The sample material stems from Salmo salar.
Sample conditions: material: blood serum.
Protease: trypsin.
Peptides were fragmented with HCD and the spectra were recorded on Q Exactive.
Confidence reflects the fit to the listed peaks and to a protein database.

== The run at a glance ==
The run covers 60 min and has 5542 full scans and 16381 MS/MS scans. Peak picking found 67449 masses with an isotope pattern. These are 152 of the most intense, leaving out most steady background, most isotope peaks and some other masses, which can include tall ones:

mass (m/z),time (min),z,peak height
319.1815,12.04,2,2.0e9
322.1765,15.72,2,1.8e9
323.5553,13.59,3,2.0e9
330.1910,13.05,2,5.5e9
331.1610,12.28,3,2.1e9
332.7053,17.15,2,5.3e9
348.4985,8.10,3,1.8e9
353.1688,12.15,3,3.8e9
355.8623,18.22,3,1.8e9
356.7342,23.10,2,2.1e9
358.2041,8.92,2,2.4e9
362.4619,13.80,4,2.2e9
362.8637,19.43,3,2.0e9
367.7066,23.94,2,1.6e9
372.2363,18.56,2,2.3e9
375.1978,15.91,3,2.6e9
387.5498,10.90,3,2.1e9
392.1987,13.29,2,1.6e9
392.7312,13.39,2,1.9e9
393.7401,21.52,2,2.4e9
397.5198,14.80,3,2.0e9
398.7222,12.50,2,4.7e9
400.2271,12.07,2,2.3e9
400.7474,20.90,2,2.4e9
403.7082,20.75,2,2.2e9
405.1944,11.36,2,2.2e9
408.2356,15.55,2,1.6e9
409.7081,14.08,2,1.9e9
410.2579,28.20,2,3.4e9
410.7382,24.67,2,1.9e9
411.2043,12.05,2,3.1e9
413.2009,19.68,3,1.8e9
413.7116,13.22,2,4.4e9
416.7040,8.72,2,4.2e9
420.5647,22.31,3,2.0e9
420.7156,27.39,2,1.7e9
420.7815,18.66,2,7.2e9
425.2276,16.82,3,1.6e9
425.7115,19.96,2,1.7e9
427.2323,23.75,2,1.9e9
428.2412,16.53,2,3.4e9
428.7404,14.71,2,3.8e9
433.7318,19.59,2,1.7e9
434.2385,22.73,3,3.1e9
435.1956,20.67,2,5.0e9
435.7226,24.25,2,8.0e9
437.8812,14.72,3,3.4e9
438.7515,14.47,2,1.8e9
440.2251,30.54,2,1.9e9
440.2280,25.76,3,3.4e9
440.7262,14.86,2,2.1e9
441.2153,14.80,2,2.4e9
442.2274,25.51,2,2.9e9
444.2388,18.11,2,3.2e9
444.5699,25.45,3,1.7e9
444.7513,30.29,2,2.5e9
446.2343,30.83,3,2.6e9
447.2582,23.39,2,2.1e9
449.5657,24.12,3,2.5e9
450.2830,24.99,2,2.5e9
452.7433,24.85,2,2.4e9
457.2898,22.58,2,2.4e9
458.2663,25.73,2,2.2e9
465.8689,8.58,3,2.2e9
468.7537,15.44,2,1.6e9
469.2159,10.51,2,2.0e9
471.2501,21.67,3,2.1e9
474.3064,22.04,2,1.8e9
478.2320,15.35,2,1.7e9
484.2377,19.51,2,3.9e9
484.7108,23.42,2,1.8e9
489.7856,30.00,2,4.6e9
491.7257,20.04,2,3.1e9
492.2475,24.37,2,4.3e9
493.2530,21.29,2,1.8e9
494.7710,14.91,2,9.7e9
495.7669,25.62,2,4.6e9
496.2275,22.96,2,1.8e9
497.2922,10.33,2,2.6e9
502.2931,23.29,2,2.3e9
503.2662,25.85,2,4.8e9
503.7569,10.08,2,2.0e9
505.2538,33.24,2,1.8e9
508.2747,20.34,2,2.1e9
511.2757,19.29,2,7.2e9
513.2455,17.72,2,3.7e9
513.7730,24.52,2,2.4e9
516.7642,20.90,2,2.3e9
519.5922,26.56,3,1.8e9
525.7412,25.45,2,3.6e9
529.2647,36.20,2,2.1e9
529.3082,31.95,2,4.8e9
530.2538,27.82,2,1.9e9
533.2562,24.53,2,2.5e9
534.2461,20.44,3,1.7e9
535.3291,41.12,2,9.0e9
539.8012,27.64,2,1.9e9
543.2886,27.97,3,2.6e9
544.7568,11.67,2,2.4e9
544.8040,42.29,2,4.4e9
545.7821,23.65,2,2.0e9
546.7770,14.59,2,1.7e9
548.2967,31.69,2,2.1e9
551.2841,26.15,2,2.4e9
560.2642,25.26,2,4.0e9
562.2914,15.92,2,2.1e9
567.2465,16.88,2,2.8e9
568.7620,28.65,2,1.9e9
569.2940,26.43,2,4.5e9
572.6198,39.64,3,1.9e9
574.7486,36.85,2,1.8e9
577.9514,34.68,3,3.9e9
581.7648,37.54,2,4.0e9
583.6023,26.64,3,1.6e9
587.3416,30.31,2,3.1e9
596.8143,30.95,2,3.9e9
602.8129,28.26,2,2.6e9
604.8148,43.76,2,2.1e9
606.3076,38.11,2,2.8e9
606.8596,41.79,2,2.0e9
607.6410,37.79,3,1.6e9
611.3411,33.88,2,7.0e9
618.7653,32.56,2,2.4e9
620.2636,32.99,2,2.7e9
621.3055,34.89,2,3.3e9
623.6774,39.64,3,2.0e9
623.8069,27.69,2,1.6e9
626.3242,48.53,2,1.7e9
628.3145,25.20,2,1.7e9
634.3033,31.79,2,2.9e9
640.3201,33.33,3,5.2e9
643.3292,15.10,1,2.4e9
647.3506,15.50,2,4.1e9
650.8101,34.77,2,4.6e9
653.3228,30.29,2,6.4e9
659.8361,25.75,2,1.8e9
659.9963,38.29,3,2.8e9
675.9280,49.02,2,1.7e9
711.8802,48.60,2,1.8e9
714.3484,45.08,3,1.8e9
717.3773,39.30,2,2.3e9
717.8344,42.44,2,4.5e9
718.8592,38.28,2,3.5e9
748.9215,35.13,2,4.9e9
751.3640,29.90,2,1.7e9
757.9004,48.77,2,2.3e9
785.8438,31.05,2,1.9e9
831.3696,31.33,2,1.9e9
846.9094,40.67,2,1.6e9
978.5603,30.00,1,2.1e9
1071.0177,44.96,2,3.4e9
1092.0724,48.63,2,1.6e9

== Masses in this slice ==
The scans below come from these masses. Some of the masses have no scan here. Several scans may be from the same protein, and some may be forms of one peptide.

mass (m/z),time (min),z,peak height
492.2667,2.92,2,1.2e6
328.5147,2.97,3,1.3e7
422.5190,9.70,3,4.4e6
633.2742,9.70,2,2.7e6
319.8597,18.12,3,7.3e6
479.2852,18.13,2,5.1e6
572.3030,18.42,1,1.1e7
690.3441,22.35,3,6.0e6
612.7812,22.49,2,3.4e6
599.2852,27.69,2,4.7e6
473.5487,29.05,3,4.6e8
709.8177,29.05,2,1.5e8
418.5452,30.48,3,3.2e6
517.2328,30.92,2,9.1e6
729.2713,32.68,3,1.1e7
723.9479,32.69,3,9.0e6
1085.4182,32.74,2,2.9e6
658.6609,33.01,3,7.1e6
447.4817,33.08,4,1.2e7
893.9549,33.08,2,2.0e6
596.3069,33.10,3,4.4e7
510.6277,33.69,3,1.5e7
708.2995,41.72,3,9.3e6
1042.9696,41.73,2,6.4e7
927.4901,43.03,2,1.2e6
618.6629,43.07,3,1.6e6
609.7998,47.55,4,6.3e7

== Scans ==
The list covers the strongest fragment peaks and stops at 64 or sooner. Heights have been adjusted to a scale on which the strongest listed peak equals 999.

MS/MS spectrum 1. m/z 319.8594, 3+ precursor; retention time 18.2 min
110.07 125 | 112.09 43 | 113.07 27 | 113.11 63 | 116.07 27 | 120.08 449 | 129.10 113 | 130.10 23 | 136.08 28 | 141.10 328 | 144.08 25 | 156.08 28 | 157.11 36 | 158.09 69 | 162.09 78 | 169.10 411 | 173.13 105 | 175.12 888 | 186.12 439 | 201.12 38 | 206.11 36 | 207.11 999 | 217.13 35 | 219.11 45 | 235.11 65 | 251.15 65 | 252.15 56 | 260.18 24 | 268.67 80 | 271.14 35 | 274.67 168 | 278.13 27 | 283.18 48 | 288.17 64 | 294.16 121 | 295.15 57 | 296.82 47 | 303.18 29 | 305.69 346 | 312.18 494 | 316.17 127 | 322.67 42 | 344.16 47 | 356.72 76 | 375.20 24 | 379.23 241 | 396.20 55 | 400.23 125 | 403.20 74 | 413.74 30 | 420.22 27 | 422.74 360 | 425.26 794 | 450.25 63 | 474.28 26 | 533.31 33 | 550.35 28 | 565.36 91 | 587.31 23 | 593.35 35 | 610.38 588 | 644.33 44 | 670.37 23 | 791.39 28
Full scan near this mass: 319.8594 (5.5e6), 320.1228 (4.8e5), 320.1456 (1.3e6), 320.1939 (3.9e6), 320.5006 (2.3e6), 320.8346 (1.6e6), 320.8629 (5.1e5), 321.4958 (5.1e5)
Putative peptide: ISFK(cam)IHR (very likely, 90%)
Fragment assignments:
  175.12 y1
  312.18 y2
  425.26 y3
  610.38 y4
  305.69 y4 2+
  379.23 y5 2+
  422.74 y6 2+
  201.12 b2
  533.31 b4
  157.11 y1-H2O
  158.09 y1-NH3
  295.15 y2-NH3
  593.35 y4-NH3
  413.74 y6-H2O 2+
  173.13 a2
  207.11 int SF-CO
  235.11 int SF
  251.15 int IH
  420.22 int SFK(cam)
  110.07 imm. H
  112.09 imm. R-NH3
  120.08 imm. F

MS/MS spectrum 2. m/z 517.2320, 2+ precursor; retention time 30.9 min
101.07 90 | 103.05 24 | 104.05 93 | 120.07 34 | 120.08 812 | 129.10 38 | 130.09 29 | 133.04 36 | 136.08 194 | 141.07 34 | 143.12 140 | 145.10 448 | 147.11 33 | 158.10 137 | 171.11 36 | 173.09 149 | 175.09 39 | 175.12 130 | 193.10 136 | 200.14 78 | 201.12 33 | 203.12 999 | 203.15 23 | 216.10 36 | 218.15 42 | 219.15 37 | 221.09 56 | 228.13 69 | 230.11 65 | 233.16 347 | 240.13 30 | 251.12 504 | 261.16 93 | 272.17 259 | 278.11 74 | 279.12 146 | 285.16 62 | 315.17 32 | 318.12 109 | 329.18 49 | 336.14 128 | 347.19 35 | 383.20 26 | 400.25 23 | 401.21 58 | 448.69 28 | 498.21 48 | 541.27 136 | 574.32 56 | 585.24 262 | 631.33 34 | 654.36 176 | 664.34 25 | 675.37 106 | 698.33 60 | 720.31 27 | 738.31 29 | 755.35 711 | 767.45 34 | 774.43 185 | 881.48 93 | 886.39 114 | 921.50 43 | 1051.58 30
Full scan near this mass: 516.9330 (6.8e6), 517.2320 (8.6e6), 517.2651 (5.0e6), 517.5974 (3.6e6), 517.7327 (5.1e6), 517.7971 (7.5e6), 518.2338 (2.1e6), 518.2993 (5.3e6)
Putative peptide: FMGLSYC(cam)R (near certain, 99%)
Fragment assignments:
  175.12 y1
  498.21 y3
  585.24 y4
  698.33 y5
  755.35 y6
  886.39 y7
  279.12 b2
  336.14 b3
  318.12 b3-H2O
  251.12 a2
  143.12 int GL-CO
  171.11 int GL
  201.12 int LS
  104.05 imm. M
  120.08 imm. F
  133.04 imm. C(cam)
  136.08 imm. Y

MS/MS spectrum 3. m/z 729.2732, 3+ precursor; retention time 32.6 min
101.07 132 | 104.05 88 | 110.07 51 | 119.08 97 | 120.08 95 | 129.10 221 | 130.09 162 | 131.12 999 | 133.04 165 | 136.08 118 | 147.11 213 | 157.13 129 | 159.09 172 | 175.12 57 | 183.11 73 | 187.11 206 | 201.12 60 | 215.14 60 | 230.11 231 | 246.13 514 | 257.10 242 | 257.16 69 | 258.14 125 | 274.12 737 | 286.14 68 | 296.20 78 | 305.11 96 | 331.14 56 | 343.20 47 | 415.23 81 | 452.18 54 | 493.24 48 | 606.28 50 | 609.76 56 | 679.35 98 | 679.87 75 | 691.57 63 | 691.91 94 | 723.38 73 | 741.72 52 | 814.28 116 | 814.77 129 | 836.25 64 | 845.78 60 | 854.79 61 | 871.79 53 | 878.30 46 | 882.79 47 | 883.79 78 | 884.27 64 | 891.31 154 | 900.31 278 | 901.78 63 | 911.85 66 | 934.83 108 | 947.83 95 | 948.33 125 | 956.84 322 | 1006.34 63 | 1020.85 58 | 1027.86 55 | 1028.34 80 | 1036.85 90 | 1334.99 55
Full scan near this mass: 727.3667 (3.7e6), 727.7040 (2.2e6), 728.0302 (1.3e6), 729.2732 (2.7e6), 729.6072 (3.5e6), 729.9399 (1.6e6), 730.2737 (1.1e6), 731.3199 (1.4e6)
Putative peptide: LC(cam)LGDVC(cam)TC(cam)AEESC(cam)SMQK with a potassium ion in place of a proton (+37.956 Da); the site is not settled (toss-up, 40%); else none of these (toss-up, 60%)
Fragment assignments:
  147.11 y1
  493.24 y4
  814.28 y13 2+
  871.79 y14 2+
  900.31 y15 2+
  956.84 y16 2+
  1036.85 y17 2+
  691.57 y17 3+
  274.12 b2
  129.10 y1-H2O
  130.09 y1-NH3
  258.14 y2-NH3
  891.31 y15-H2O 2+
  947.83 y16-H2O 2+
  948.33 y16-NH3 2+
  1027.86 y17-H2O 2+
  1028.34 y17-NH3 2+
  246.13 a2
  286.14 int LGD
  331.14 int C(cam)LG
  101.07 imm. Q
  104.05 imm. M
  133.04 imm. C(cam)
  691.91 y17 3+ isotope
  814.77 y13 2+ isotope

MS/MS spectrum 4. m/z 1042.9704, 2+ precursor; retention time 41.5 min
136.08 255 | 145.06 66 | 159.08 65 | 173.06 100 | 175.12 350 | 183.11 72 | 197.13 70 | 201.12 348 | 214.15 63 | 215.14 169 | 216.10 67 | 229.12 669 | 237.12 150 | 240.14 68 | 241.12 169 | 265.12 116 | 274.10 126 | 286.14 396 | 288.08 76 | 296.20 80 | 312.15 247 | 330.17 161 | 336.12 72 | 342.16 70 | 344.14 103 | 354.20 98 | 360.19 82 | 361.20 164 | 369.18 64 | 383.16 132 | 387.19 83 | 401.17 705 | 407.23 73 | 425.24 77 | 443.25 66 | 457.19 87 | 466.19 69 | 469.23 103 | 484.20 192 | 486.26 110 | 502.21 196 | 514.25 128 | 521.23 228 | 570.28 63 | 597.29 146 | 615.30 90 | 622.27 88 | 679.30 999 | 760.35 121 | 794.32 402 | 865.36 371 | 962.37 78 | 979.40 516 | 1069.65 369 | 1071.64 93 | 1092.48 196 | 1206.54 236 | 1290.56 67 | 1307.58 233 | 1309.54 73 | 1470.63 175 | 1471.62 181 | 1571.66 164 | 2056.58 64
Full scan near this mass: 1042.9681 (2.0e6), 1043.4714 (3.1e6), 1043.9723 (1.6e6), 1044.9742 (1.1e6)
Putative peptide: GDLDLTYTNLNADGTC(cam)WR (near certain, 99%)
Fragment assignments:
  175.12 y1
  361.20 y2
  521.23 y3
  622.27 y4
  679.30 y5
  794.32 y6
  865.36 y7
  979.40 y8
  1092.48 y9
  1206.54 y10
  1307.58 y11
  1470.63 y12
  173.06 b2
  286.14 b3
  401.17 b4
  514.25 b5
  615.30 b6
  962.37 y8-NH3
  1290.56 y11-NH3
  383.16 b4-H2O
  597.29 b6-H2O
  760.35 b7-H2O
  145.06 a2
  486.26 a5
  159.08 int GT
  197.13 int LT-H2O
  201.12 int DL-CO
  215.14 int LT
  216.10 int TN
  229.12 int DL
  237.12 int TY-CO
  265.12 int TY
  274.10 int DGT
  312.15 int DLT-H2O
  330.17 int DLT
  344.14 int DLD
  443.25 int LDLT
  136.08 imm. Y

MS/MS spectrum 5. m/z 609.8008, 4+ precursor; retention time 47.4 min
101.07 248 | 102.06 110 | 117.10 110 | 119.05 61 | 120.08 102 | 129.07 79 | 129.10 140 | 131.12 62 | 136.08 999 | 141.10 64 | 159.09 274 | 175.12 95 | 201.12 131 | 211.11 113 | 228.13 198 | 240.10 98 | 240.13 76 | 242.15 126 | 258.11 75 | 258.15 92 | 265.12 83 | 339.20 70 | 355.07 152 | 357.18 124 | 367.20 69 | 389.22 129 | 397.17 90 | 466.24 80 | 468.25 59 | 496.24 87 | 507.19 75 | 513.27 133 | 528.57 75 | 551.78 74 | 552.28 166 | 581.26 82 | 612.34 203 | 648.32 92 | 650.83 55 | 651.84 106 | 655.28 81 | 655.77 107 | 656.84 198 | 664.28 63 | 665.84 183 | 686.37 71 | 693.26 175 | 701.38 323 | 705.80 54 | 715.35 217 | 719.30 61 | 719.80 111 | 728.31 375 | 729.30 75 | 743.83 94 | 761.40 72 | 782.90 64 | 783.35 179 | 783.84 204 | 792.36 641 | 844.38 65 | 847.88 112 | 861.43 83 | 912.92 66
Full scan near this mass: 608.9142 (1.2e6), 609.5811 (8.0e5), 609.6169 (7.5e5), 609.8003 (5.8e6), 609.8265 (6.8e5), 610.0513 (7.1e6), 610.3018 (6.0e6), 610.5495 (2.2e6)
Putative peptide: VQEVGVLQPAAISVYEYYNQK + a potassium ion in place of a proton (+37.956 Da) (site open) (toss-up, 40%); else none of these (toss-up, 60%)
Fragment assignments:
  389.22 y3
  552.28 y4
  715.35 y5
  743.83 y12 2+
  792.36 y13 2+
  912.92 y15 2+
  228.13 b2
  357.18 b3
  513.27 b5
  612.34 b6
  129.10 y1-H2O
  258.15 y2-NH3
  664.28 y10-NH3 2+
  783.35 y13-H2O 2+
  783.84 y13-NH3 2+
  847.88 y14-NH3 2+
  211.11 b2-NH3
  496.24 b5-NH3
  201.12 int IS
  240.10 int QE-H2O
  240.13 int PAA
  242.15 int LQ
  258.11 int QE
  339.20 int LQP
  101.07 imm. Q
  102.06 imm. E
  136.08 imm. Y

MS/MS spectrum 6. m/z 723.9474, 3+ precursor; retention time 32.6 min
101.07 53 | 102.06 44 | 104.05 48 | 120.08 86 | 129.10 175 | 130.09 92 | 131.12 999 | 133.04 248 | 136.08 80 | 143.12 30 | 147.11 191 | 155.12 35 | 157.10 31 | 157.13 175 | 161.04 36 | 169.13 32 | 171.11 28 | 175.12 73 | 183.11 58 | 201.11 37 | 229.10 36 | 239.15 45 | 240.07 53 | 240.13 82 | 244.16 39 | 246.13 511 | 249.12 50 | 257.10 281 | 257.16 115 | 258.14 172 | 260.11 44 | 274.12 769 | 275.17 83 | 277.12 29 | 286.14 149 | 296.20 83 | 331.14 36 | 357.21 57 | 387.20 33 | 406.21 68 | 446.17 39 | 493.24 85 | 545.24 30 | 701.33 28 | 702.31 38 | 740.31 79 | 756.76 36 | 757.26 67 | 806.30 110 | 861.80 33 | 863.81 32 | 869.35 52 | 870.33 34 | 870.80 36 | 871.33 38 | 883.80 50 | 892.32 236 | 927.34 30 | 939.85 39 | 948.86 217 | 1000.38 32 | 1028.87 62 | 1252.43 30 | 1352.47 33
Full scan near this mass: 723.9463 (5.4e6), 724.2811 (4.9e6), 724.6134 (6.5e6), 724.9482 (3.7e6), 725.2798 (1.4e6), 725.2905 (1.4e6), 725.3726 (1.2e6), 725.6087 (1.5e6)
Putative peptide: LC(cam)LGDVC(cam)TC(cam)AEESC(cam)SMQK, carrying a sodium ion in place of a proton (+21.982 Da) at an undetermined site (very likely, 90%)
Fragment assignments:
  147.11 y1
  275.17 y2
  406.21 y3
  493.24 y4
  740.31 y6
  869.35 y7
  1352.47 y11
  756.76 y12 2+
  806.30 y13 2+
  863.81 y14 2+
  892.32 y15 2+
  948.86 y16 2+
  1028.87 y17 2+
  274.12 b2
  387.20 b3
  129.10 y1-H2O
  130.09 y1-NH3
  257.16 y2-H2O
  258.14 y2-NH3
  883.80 y15-NH3 2+
  939.85 y16-H2O 2+
  246.13 a2
  143.12 int LG-CO
  171.11 int LG
  260.11 int VC(cam)
  286.14 int LGD
  331.14 int C(cam)LG
  446.17 int C(cam)LGD
  101.07 imm. Q
  102.06 imm. E
  104.05 imm. M
  133.04 imm. C(cam)

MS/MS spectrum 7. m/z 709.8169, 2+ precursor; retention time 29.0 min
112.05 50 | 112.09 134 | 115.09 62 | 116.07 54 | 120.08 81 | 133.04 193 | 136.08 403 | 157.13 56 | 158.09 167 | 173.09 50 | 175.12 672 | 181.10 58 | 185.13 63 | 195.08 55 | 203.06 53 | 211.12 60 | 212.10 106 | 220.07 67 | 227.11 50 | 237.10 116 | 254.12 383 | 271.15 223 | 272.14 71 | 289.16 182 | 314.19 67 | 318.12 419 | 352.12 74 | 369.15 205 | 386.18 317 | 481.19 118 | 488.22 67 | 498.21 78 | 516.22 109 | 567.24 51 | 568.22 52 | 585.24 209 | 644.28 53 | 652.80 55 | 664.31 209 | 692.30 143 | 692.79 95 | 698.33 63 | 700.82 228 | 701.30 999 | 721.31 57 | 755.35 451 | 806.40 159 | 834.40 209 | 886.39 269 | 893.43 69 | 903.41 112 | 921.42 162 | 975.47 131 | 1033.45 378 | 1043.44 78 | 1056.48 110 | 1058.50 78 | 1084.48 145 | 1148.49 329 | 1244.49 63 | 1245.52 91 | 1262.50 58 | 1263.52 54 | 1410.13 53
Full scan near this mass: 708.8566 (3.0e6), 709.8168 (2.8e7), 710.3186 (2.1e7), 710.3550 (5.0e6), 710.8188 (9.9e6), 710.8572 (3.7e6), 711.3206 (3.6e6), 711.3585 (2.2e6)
Relative to scan 2, the neutral mass is about 385.17 Da heavier. The peaks in common include scan 2's y1, y3, y4, y5, y6 and y7. Moved by the same mass: that scan's b3 to 721.31 (b6 here).
Putative peptide: NRDFMGLSYC(cam)R (near certain, 99%)
Fragment assignments:
  175.12 y1
  498.21 y3
  585.24 y4
  698.33 y5
  755.35 y6
  886.39 y7
  1033.45 y8
  1148.49 y9
  652.80 y10 2+
  271.15 b2
  386.18 b3
  721.31 b6
  834.40 b7
  921.42 b8
  1084.48 b9
  158.09 y1-NH3
  318.12 y2-NH3
  481.19 y3-NH3
  567.24 y4-H2O
  568.22 y4-NH3
  644.28 y10-NH3 2+
  254.12 b2-NH3
  369.15 b3-NH3
  516.22 b4-NH3
  903.41 b8-H2O
  806.40 a7
  893.43 a8
  700.82 precursor-H2O 2+
  701.30 precursor-NH3 2+
  272.14 int RD
  112.09 imm. R-NH3
  120.08 imm. F
  133.04 imm. C(cam)
  136.08 imm. Y

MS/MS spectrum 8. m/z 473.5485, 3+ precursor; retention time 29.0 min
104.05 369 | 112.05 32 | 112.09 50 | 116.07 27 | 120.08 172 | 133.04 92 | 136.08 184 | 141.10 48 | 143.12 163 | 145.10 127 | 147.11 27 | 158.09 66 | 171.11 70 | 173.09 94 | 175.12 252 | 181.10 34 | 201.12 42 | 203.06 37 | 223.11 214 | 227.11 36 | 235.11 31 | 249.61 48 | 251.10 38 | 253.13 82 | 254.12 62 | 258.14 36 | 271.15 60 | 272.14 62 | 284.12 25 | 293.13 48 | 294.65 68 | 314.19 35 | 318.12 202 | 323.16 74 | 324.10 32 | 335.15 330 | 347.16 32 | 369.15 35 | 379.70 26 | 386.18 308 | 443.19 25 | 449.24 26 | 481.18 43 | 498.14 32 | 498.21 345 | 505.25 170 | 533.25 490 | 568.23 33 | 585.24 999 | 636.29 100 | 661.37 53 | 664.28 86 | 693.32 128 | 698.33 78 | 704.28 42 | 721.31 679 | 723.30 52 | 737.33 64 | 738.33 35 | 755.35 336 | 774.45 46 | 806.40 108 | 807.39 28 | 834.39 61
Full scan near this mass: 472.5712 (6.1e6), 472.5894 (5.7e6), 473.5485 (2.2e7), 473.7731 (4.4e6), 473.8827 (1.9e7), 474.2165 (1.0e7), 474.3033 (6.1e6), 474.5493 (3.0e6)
Same neutral mass as scan 7, at another charge and at about the same time. The peaks in common include that scan's b3, b6, b7, y1, y3, y4, y5 and y6.
Putative peptide: NRDFMGLSYC(cam)R (near certain, 99%)
Fragment assignments:
  175.12 y1
  335.15 y2
  498.21 y3
  249.61 y3 2+
  585.24 y4
  293.13 y4 2+
  698.33 y5
  755.35 y6
  271.15 b2
  386.18 b3
  533.25 b4
  721.31 b6
  834.39 b7
  158.09 y1-NH3
  318.12 y2-NH3
  481.18 y3-NH3
  284.12 y4-H2O 2+
  737.33 y6-H2O
  738.33 y6-NH3
  254.12 b2-NH3
  369.15 b3-NH3
  704.28 b6-NH3
  505.25 a4
  693.32 a6
  806.40 a7
  143.12 int GL-CO
  171.11 int GL
  201.12 int LS
  223.11 int SY-CO
  251.10 int SY
  258.14 int GLS
  272.14 int RD
  324.10 int YC(cam)
  104.05 imm. M
  112.09 imm. R-NH3
  120.08 imm. F
  133.04 imm. C(cam)
  136.08 imm. Y

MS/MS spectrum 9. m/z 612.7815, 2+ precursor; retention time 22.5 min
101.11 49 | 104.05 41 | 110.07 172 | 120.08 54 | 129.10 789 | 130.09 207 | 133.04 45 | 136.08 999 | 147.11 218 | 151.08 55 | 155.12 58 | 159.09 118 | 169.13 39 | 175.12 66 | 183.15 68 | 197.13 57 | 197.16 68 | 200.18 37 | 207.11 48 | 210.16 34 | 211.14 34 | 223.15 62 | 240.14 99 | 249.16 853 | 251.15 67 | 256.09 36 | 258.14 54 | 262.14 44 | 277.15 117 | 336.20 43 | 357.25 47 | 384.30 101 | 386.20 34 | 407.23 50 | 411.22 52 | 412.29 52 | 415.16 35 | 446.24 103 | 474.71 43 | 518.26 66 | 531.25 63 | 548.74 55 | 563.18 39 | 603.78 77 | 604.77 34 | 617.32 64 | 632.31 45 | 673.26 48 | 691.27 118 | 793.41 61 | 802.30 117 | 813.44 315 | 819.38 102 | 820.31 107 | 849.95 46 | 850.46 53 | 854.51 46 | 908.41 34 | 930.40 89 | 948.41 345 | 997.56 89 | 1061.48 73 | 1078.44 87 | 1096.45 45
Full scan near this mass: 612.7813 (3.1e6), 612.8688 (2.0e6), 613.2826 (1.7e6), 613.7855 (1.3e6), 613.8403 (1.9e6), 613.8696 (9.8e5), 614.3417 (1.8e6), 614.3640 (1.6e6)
Putative peptide: YIEKFEMDK with a sodium ion in place of a proton (+21.982 Da); the site is not settled (very likely, 90%)
Fragment assignments:
  147.11 y1
  262.14 y2
  691.27 y5
  819.38 y6
  948.41 y7
  474.71 y7 2+
  1061.48 y8
  531.25 y8 2+
  277.15 b2
  1078.44 b8
  129.10 y1-H2O
  130.09 y1-NH3
  673.26 y5-H2O
  930.40 y7-H2O
  249.16 a2
  603.78 precursor-H2O 2+
  240.14 int EK-H2O
  258.14 int EK
  101.11 imm. K
  104.05 imm. M
  120.08 imm. F
  136.08 imm. Y

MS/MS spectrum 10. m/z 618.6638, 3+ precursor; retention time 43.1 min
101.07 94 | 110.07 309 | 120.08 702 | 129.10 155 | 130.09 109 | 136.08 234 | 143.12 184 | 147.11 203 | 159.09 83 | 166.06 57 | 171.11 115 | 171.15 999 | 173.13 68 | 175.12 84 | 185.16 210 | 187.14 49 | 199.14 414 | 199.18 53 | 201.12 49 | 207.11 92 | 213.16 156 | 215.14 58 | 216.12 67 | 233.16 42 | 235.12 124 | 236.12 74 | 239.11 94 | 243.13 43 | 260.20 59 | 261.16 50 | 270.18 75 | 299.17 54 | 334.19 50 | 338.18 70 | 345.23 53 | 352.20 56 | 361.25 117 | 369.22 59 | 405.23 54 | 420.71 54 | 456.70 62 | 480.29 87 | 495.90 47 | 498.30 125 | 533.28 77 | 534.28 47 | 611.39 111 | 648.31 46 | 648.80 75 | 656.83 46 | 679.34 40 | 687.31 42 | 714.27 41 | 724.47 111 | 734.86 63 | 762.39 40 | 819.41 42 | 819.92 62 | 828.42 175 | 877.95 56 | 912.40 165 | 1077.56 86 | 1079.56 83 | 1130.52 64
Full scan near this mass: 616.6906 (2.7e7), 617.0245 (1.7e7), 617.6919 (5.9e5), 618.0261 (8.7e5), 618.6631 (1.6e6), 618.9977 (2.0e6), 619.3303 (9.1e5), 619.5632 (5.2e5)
Putative peptide: VVAVQYDDFALIHTIK + a sodium ion in place of a proton (+21.982 Da) (site open) (very likely, 90%)
Fragment assignments:
  147.11 y1
  260.20 y2
  361.25 y3
  498.30 y4
  611.39 y5
  724.47 y6
  679.34 y11 2+
  828.42 y14 2+
  877.95 y15 2+
  199.14 b2
  270.18 b3
  912.40 b8
  1130.52 b10
  129.10 y1-H2O
  130.09 y1-NH3
  480.29 y4-H2O
  734.86 y12-NH3 2+
  819.41 y14-H2O 2+
  819.92 y14-NH3 2+
  171.15 a2
  143.12 int VA-CO
  171.11 int VA
  187.14 int TI-CO
  215.14 int TI
  239.11 int HT
  299.17 int AVQ
  334.19 int IHT-H2O
  352.20 int IHT
  101.07 imm. Q
  110.07 imm. H
  120.08 imm. F
  136.08 imm. Y

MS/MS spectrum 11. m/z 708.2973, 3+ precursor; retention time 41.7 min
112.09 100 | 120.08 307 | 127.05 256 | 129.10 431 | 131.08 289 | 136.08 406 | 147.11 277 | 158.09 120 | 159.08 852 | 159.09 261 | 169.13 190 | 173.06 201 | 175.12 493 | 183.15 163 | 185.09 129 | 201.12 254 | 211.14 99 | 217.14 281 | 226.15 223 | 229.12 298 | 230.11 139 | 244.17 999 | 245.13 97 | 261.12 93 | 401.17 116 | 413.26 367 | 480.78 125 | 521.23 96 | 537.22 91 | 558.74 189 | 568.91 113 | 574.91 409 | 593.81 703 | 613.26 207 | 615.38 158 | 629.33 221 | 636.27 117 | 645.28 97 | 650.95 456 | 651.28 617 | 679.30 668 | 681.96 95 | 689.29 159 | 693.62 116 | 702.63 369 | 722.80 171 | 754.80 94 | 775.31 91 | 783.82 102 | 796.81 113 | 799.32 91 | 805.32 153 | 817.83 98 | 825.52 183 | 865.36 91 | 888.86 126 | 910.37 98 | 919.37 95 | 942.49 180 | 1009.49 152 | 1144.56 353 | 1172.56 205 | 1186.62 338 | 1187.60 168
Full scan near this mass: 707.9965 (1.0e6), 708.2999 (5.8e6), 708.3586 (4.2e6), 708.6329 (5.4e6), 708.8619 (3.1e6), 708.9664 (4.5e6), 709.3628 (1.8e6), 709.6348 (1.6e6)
Putative peptide: GDLDLTYTNLNADGTC(cam)WR with a calcium ion in place of two protons (+37.947 Da); the site is not settled (toss-up, 40%); else none of these (toss-up, 60%)
Fragment assignments:
  175.12 y1
  521.23 y3
  261.12 y3 2+
  679.30 y5
  754.80 y12 2+
  805.32 y13 2+
  919.37 y15 2+
  613.26 y15 3+
  650.95 y16 3+
  689.29 y17 3+
  173.06 b2
  401.17 b4
  158.09 y1-NH3
  796.81 y13-NH3 2+
  910.37 y15-H2O 2+
  702.63 precursor-NH3 3+
  112.09 imm. R-NH3
  136.08 imm. Y
  159.09 imm. W
  651.28 y16 3+ isotope

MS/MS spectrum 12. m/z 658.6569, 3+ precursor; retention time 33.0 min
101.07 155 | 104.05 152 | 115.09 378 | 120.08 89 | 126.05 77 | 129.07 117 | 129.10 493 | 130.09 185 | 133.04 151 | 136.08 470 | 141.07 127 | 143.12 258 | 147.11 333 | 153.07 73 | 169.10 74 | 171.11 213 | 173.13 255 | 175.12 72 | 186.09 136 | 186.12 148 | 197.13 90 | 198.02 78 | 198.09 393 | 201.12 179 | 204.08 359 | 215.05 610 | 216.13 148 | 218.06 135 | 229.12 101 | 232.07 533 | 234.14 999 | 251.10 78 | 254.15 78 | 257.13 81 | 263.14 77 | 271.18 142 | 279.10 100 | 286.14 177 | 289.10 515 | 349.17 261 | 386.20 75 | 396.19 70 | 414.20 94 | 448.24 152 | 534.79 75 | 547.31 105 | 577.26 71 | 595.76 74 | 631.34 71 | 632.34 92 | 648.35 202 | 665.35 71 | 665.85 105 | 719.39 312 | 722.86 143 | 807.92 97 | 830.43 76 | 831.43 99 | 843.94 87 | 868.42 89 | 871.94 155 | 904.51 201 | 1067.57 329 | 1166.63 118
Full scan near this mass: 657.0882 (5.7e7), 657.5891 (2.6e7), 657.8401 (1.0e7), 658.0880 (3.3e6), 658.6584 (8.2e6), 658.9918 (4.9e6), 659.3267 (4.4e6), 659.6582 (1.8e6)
Putative peptide: AC(cam)GAGLDYVYK(cam)ATVVDSK (very likely, 90%)
Fragment assignments:
  147.11 y1
  234.14 y2
  349.17 y3
  448.24 y4
  547.31 y5
  648.35 y6
  719.39 y7
  904.51 y8
  1067.57 y9
  1166.63 y10
  665.35 y11 2+
  722.86 y12 2+
  807.92 y14 2+
  871.94 y16 2+
  232.07 b2
  289.10 b3
  129.10 y1-H2O
  130.09 y1-NH3
  216.13 y2-H2O
  631.34 y6-NH3
  204.08 a2
  101.07 int GA-CO
  129.07 int GA
  143.12 int GL-CO
  171.11 int GL
  173.13 int TV-CO
  186.09 int GAG
  201.12 int TV
  218.06 int C(cam)G
  229.12 int LD
  251.10 int DY-CO
  263.14 int YV
  279.10 int DY
  286.14 int GLD
  133.04 imm. C(cam)
  136.08 imm. Y
  665.85 y11 2+ isotope

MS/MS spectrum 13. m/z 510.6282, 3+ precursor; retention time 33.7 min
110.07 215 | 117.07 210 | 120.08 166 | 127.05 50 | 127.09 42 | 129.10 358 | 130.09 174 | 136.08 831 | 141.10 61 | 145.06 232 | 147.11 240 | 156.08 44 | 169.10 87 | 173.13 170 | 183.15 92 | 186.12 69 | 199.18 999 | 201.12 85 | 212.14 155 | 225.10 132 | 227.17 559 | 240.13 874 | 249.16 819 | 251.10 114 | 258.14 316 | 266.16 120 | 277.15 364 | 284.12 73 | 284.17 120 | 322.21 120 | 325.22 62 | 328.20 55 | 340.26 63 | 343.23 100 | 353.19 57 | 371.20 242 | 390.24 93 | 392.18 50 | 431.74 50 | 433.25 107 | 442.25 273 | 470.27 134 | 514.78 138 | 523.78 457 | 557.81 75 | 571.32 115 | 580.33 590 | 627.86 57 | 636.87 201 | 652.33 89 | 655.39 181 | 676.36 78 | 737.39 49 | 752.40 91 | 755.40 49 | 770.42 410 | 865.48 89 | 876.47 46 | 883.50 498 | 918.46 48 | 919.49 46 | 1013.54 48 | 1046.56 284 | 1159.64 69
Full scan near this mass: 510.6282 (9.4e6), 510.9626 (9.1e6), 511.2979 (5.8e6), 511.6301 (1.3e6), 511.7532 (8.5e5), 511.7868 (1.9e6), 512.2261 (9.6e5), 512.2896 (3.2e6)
Putative peptide: GSLILYLDK(cam)VSHK (very likely, 90%)
Fragment assignments:
  147.11 y1
  284.17 y2
  371.20 y3
  470.27 y4
  655.39 y5
  328.20 y5 2+
  770.42 y6
  883.50 y7
  442.25 y7 2+
  1046.56 y8
  523.78 y8 2+
  1159.64 y9
  580.33 y9 2+
  636.87 y10 2+
  145.06 b2
  258.14 b3
  129.10 y1-H2O
  130.09 y1-NH3
  266.16 y2-H2O
  353.19 y3-H2O
  752.40 y6-H2O
  433.25 y7-H2O 2+
  514.78 y8-H2O 2+
  571.32 y9-H2O 2+
  627.86 y10-H2O 2+
  127.05 b2-H2O
  240.13 b3-H2O
  117.07 a2
  173.13 int SL-CO
  199.18 int LI-CO
  201.12 int SL
  225.10 int SH
  227.17 int LI
  249.16 int LY-CO
  277.15 int LY
  340.26 int LIL
  390.24 int ILY
  392.18 int YLD
  110.07 imm. H
  136.08 imm. Y

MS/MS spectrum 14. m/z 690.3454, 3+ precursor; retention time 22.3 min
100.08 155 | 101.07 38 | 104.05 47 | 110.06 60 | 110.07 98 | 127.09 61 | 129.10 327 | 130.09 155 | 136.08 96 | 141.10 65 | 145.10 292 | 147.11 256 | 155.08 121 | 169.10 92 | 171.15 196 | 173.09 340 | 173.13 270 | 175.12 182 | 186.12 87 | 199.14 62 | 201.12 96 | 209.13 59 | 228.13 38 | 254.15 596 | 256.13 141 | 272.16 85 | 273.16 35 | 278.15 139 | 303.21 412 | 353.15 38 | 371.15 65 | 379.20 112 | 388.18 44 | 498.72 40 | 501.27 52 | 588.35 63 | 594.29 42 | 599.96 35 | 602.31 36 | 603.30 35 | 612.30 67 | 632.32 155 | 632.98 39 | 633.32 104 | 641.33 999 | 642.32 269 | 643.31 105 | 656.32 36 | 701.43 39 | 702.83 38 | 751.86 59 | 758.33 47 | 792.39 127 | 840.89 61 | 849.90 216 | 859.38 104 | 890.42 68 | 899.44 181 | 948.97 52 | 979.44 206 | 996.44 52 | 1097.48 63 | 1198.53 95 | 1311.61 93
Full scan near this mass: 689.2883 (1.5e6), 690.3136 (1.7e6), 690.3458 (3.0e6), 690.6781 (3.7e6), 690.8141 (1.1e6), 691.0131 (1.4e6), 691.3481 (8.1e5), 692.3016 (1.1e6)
Putative peptide: ATVVDSK(cam)LTTHTDTYTMK (likely, 70%); else none of these (long shot, 30%)
Fragment assignments:
  147.11 y1
  278.15 y2
  379.20 y3
  643.31 y5
  758.33 y6
  859.38 y7
  996.44 y8
  498.72 y8 2+
  1097.48 y9
  1198.53 y10
  1311.61 y11
  656.32 y11 2+
  792.39 y13 2+
  849.90 y14 2+
  899.44 y15 2+
  599.96 y15 3+
  948.97 y16 2+
  632.98 y16 3+
  173.09 b2
  272.16 b3
  129.10 y1-H2O
  130.09 y1-NH3
  371.15 y6-NH3 2+
  840.89 y14-H2O 2+
  890.42 y15-H2O 2+
  155.08 b2-H2O
  254.15 b3-H2O
  145.10 a2
  171.15 int VV-CO
  173.13 int TV-CO
  199.14 int VV
  201.12 int TV
  273.16 int SK(cam)
  388.18 int DSK(cam)
  501.27 int DSK(cam)L
  104.05 imm. M
  110.07 imm. H
  136.08 imm. Y

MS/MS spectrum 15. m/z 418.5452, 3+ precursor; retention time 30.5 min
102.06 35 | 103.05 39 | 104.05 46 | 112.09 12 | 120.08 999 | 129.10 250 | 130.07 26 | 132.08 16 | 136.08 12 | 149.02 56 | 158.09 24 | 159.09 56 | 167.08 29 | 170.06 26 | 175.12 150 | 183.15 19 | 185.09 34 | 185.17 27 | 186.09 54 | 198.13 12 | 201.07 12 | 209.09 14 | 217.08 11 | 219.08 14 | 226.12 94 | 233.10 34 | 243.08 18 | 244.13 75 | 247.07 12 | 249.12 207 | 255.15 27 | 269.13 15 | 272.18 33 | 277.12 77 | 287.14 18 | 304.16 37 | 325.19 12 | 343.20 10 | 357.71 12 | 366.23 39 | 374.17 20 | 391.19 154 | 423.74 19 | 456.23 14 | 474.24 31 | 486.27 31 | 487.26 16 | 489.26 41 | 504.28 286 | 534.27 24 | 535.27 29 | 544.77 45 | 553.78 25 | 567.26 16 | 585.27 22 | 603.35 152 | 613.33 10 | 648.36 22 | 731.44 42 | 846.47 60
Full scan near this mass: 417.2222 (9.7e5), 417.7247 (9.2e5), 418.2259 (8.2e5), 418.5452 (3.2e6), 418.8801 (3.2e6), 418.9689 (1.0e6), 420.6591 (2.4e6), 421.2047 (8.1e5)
Putative peptide: FEMDKVLSER (near certain, 99%)
Fragment assignments:
  175.12 y1
  304.16 y2
  391.19 y3
  504.28 y4
  603.35 y5
  731.44 y6
  366.23 y6 2+
  846.47 y7
  423.74 y7 2+
  489.26 y8 2+
  553.78 y9 2+
  277.12 b2
  158.09 y1-NH3
  287.14 y2-NH3
  374.17 y3-NH3
  486.27 y4-H2O
  244.13 y4-NH3 2+
  357.71 y6-NH3 2+
  544.77 y9-H2O 2+
  249.12 a2
  217.08 int SE
  219.08 int MD-CO
  247.07 int MD
  343.20 int DKV
  474.24 int MDKV
  102.06 imm. E
  104.05 imm. M
  112.09 imm. R-NH3
  120.08 imm. F

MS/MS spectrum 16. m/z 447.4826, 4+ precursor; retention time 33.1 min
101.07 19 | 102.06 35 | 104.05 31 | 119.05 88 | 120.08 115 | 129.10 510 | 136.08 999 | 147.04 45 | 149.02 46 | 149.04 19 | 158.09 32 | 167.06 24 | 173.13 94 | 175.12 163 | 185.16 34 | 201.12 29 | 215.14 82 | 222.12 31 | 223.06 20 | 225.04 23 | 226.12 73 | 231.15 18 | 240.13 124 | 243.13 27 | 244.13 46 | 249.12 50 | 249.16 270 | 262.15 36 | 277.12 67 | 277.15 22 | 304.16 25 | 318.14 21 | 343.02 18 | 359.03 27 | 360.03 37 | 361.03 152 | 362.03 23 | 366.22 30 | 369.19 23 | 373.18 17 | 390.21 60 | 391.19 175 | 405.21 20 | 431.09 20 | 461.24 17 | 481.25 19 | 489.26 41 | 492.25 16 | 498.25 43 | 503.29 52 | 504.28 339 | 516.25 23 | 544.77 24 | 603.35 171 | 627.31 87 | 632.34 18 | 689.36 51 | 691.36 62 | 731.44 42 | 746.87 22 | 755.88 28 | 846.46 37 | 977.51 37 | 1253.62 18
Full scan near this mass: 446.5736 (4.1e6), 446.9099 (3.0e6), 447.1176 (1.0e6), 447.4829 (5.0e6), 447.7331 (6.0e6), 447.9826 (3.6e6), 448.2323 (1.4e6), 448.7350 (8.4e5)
Compared with scan 15, the neutral mass is about 533.29 Da heavier. Recurring here: that scan's y2, y3, y4, y5, y6, y6 2+, y7 and y8 2+.
Putative peptide: YIEKFEMDKVLSER (near certain, 99%)
Fragment assignments:
  175.12 y1
  304.16 y2
  391.19 y3
  504.28 y4
  603.35 y5
  731.44 y6
  366.22 y6 2+
  846.46 y7
  977.51 y8
  489.26 y8 2+
  1253.62 y10
  627.31 y10 2+
  691.36 y11 2+
  461.24 y11 3+
  755.88 y12 2+
  277.15 b2
  158.09 y1-NH3
  373.18 y3-H2O
  244.13 y4-NH3 2+
  544.77 y9-H2O 2+
  746.87 y12-H2O 2+
  249.16 a2
  215.14 int IE-CO
  243.13 int IE
  249.12 int FE-CO
  277.12 int FE
  405.21 int EKF
  102.06 imm. E
  104.05 imm. M
  120.08 imm. F
  136.08 imm. Y
Likely also present: TVATYLGEIQSR [z=3] - b2 201.12, y2 262.15, y3 390.21, y4 503.29, y5 632.34, y6 689.36

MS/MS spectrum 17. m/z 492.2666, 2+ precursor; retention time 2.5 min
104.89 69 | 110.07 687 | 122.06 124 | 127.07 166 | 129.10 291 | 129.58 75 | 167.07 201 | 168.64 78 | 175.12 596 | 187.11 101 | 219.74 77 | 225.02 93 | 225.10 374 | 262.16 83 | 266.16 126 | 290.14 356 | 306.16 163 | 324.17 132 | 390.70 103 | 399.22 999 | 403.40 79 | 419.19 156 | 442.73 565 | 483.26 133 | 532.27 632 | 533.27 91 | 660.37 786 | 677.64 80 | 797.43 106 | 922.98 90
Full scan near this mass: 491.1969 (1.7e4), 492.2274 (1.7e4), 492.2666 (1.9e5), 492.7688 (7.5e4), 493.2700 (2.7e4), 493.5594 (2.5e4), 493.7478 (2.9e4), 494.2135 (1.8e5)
Putative peptide: VSHKLEDR (near certain, 99%)
Fragment assignments:
  175.12 y1
  290.14 y2
  419.19 y3
  532.27 y4
  660.37 y5
  797.43 y6
  399.22 y6 2+
  442.73 y7 2+
  187.11 b2
  324.17 b3
  390.70 y6-NH3 2+
  306.16 b3-H2O
  483.26 precursor-H2O 2+
  225.10 int SH
  266.16 int HK
  110.07 imm. H

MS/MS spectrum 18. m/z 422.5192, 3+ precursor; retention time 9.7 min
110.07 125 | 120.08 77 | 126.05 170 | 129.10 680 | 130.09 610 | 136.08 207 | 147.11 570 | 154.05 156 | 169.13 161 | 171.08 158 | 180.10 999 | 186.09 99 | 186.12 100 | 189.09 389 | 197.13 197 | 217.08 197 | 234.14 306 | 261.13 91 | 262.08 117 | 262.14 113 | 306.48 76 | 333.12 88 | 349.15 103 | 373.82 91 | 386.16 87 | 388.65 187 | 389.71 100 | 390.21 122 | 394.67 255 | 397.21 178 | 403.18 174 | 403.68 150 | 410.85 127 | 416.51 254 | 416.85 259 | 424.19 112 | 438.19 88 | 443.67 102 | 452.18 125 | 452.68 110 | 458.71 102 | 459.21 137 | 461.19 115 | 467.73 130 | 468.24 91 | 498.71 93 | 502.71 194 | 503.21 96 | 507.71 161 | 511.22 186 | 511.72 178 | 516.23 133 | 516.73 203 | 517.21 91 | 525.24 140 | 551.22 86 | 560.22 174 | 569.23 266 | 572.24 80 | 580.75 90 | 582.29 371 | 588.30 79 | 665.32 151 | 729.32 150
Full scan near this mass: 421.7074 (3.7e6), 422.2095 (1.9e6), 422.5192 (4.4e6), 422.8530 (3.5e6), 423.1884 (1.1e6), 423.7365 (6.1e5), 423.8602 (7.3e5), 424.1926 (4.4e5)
Putative peptide: SEDLHRVEDK plus a calcium ion in place of two protons (+37.947 Da), site not determined (very likely, 90%)
Fragment assignments:
  147.11 y1
  262.14 y2
  525.24 y8 2+
  217.08 b2
  388.65 b6 2+
  438.19 b7 2+
  502.71 b8 2+
  560.22 b9 2+
  129.10 y1-H2O
  130.09 y1-NH3
  516.23 y8-H2O 2+
  516.73 y8-NH3 2+
  580.75 y9-H2O 2+
  551.22 b9-H2O 2+
  189.09 a2
  416.51 precursor-H2O 3+
  416.85 precursor-NH3 3+
  110.07 imm. H

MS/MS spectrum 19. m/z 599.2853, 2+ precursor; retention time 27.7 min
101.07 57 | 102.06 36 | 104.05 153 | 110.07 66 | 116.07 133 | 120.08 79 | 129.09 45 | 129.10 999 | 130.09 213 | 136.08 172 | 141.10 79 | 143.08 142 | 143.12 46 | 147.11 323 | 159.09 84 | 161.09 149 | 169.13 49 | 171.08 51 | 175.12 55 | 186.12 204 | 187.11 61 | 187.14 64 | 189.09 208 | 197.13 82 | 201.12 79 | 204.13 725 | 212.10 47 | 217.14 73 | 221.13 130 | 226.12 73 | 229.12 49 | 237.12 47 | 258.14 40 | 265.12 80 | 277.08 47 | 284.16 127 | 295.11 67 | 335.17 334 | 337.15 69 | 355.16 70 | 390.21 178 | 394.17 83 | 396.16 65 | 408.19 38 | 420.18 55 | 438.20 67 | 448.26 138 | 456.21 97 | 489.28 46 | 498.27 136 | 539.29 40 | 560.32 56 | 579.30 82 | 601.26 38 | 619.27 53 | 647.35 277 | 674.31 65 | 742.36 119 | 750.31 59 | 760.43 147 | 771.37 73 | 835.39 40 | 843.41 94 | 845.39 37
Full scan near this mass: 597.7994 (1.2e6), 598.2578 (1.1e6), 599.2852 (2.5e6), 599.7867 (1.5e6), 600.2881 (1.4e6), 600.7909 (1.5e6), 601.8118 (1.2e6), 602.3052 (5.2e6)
Putative peptide: (pyro)-QDKTYMIMGK (near certain, 99%)
Fragment assignments:
  147.11 y1
  204.13 y2
  335.17 y3
  448.26 y4
  579.30 y5
  742.36 y6
  843.41 y7
  355.16 b3
  456.21 b4
  619.27 b5
  750.31 b6
  129.10 y1-H2O
  130.09 y1-NH3
  186.12 y2-H2O
  187.11 y2-NH3
  337.15 b3-H2O
  438.20 b4-H2O
  601.26 b5-H2O
  396.16 int TYM
  408.19 int YMI
  101.07 imm. Q
  104.05 imm. M
  136.08 imm. Y

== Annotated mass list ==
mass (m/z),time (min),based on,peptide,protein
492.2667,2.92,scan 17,VSHKLEDR,Complement C3 (A0A1S3QRL5)
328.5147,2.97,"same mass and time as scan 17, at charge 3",VSHKLEDR,Complement C3 (A0A1S3QRL5)
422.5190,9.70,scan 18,"SEDLHRVEDK plus a calcium ion in place of two protons (+37.947 Da), site not determined",Complement C3 (A0A1S3QRL5)
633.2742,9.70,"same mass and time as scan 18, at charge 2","SEDLHRVEDK, carrying a calcium ion in place of two protons (+37.947 Da) at an undetermined site",Complement C3 (A0A1S3QRL5)
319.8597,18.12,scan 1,ISFK(cam)IHR,Complement C3 (A0A1S3QRL5)
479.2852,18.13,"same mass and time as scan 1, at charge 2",ISFK(cam)IHR,Complement C3 (A0A1S3QRL5)
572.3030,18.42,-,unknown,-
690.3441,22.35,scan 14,ATVVDSK(cam)LTTHTDTYTMK (uncertain),"Complement C3 (A0A1S3QRL5), if the peptide is right"
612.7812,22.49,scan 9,"YIEKFEMDK, carrying a sodium ion in place of a proton (+21.982 Da) at an undetermined site",Complement C3 (A0A1S3QRL5)
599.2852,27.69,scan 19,(pyro)-QDKTYMIMGK,Complement C3 (A0A1S3QRL5)
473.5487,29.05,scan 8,NRDFMGLSYC(cam)R,Complement C3 (A0A1S3QRL5)
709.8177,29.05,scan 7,NRDFMGLSYC(cam)R,Complement C3 (A0A1S3QRL5)
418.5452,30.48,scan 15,FEMDKVLSER,Complement C3 (A0A1S3QRL5)
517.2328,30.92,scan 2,FMGLSYC(cam)R,Complement C3 (A0A1S3QRL5)
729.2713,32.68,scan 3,LC(cam)LGDVC(cam)TC(cam)AEESC(cam)SMQK with a potassium ion in place of a proton (+37.956 Da); the site is not settled (only a guess),"Complement C3 (A0A1S3QRL5), if the peptide is right"
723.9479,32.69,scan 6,"LC(cam)LGDVC(cam)TC(cam)AEESC(cam)SMQK and a sodium ion in place of a proton (+21.982 Da), position not fixed by the fragments",Complement C3 (A0A1S3QRL5)
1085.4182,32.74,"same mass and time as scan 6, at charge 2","LC(cam)LGDVC(cam)TC(cam)AEESC(cam)SMQK plus a sodium ion in place of a proton (+21.982 Da), site not determined",Complement C3 (A0A1S3QRL5)
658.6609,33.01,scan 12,AC(cam)GAGLDYVYK(cam)ATVVDSK,Complement C3 (A0A1S3QRL5)
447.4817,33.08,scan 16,YIEKFEMDKVLSER,Complement C3 (A0A1S3QRL5)
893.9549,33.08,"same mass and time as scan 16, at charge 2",YIEKFEMDKVLSER,Complement C3 (A0A1S3QRL5)
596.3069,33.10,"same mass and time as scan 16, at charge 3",YIEKFEMDKVLSER,Complement C3 (A0A1S3QRL5)
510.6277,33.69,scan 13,GSLILYLDK(cam)VSHK,Complement C3 (A0A1S3QRL5)
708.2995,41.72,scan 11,GDLDLTYTNLNADGTC(cam)WR with a calcium ion in place of two protons (+37.947 Da) (unlocalised) (only a guess),"a variant or close relative of Lipocalin (A0A1S3QB59), if the peptide is right"
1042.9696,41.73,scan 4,GDLDLTYTNLNADGTC(cam)WR,a variant or close relative of Lipocalin (A0A1S3QB59)
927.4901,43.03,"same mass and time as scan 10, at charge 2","VVAVQYDDFALIHTIK and a sodium ion in place of a proton (+21.982 Da), position not fixed by the fragments",Lipocalin (A0A1S3QB59)
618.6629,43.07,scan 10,"VVAVQYDDFALIHTIK, carrying a sodium ion in place of a proton (+21.982 Da) at an undetermined site",Lipocalin (A0A1S3QB59)
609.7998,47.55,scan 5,VQEVGVLQPAAISVYEYYNQK with a potassium ion in place of a proton (+37.956 Da) (unlocalised) (only a guess),"Complement C3 (A0A1S3QRL5), if the peptide is right"

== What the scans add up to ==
- Scans 1, 2, 6, 7, 8, 9, 12, 13, 15, 16, 17, 18 and 19: 12 peptides of Complement C3 (LOC106595495, A0A1S3QRL5). These scans cover residues 1428-1465, 1504-1521, 1533-1550, 1578-1588 and 1595-1614 of its 1664 residues. Scans 3, 5 and 14 may belong here too.
- Scans 4 and 10: 2 peptides of Lipocalin (LOC106590529, A0A1S3QB59) or of its close relatives. Scan 11 may belong here too.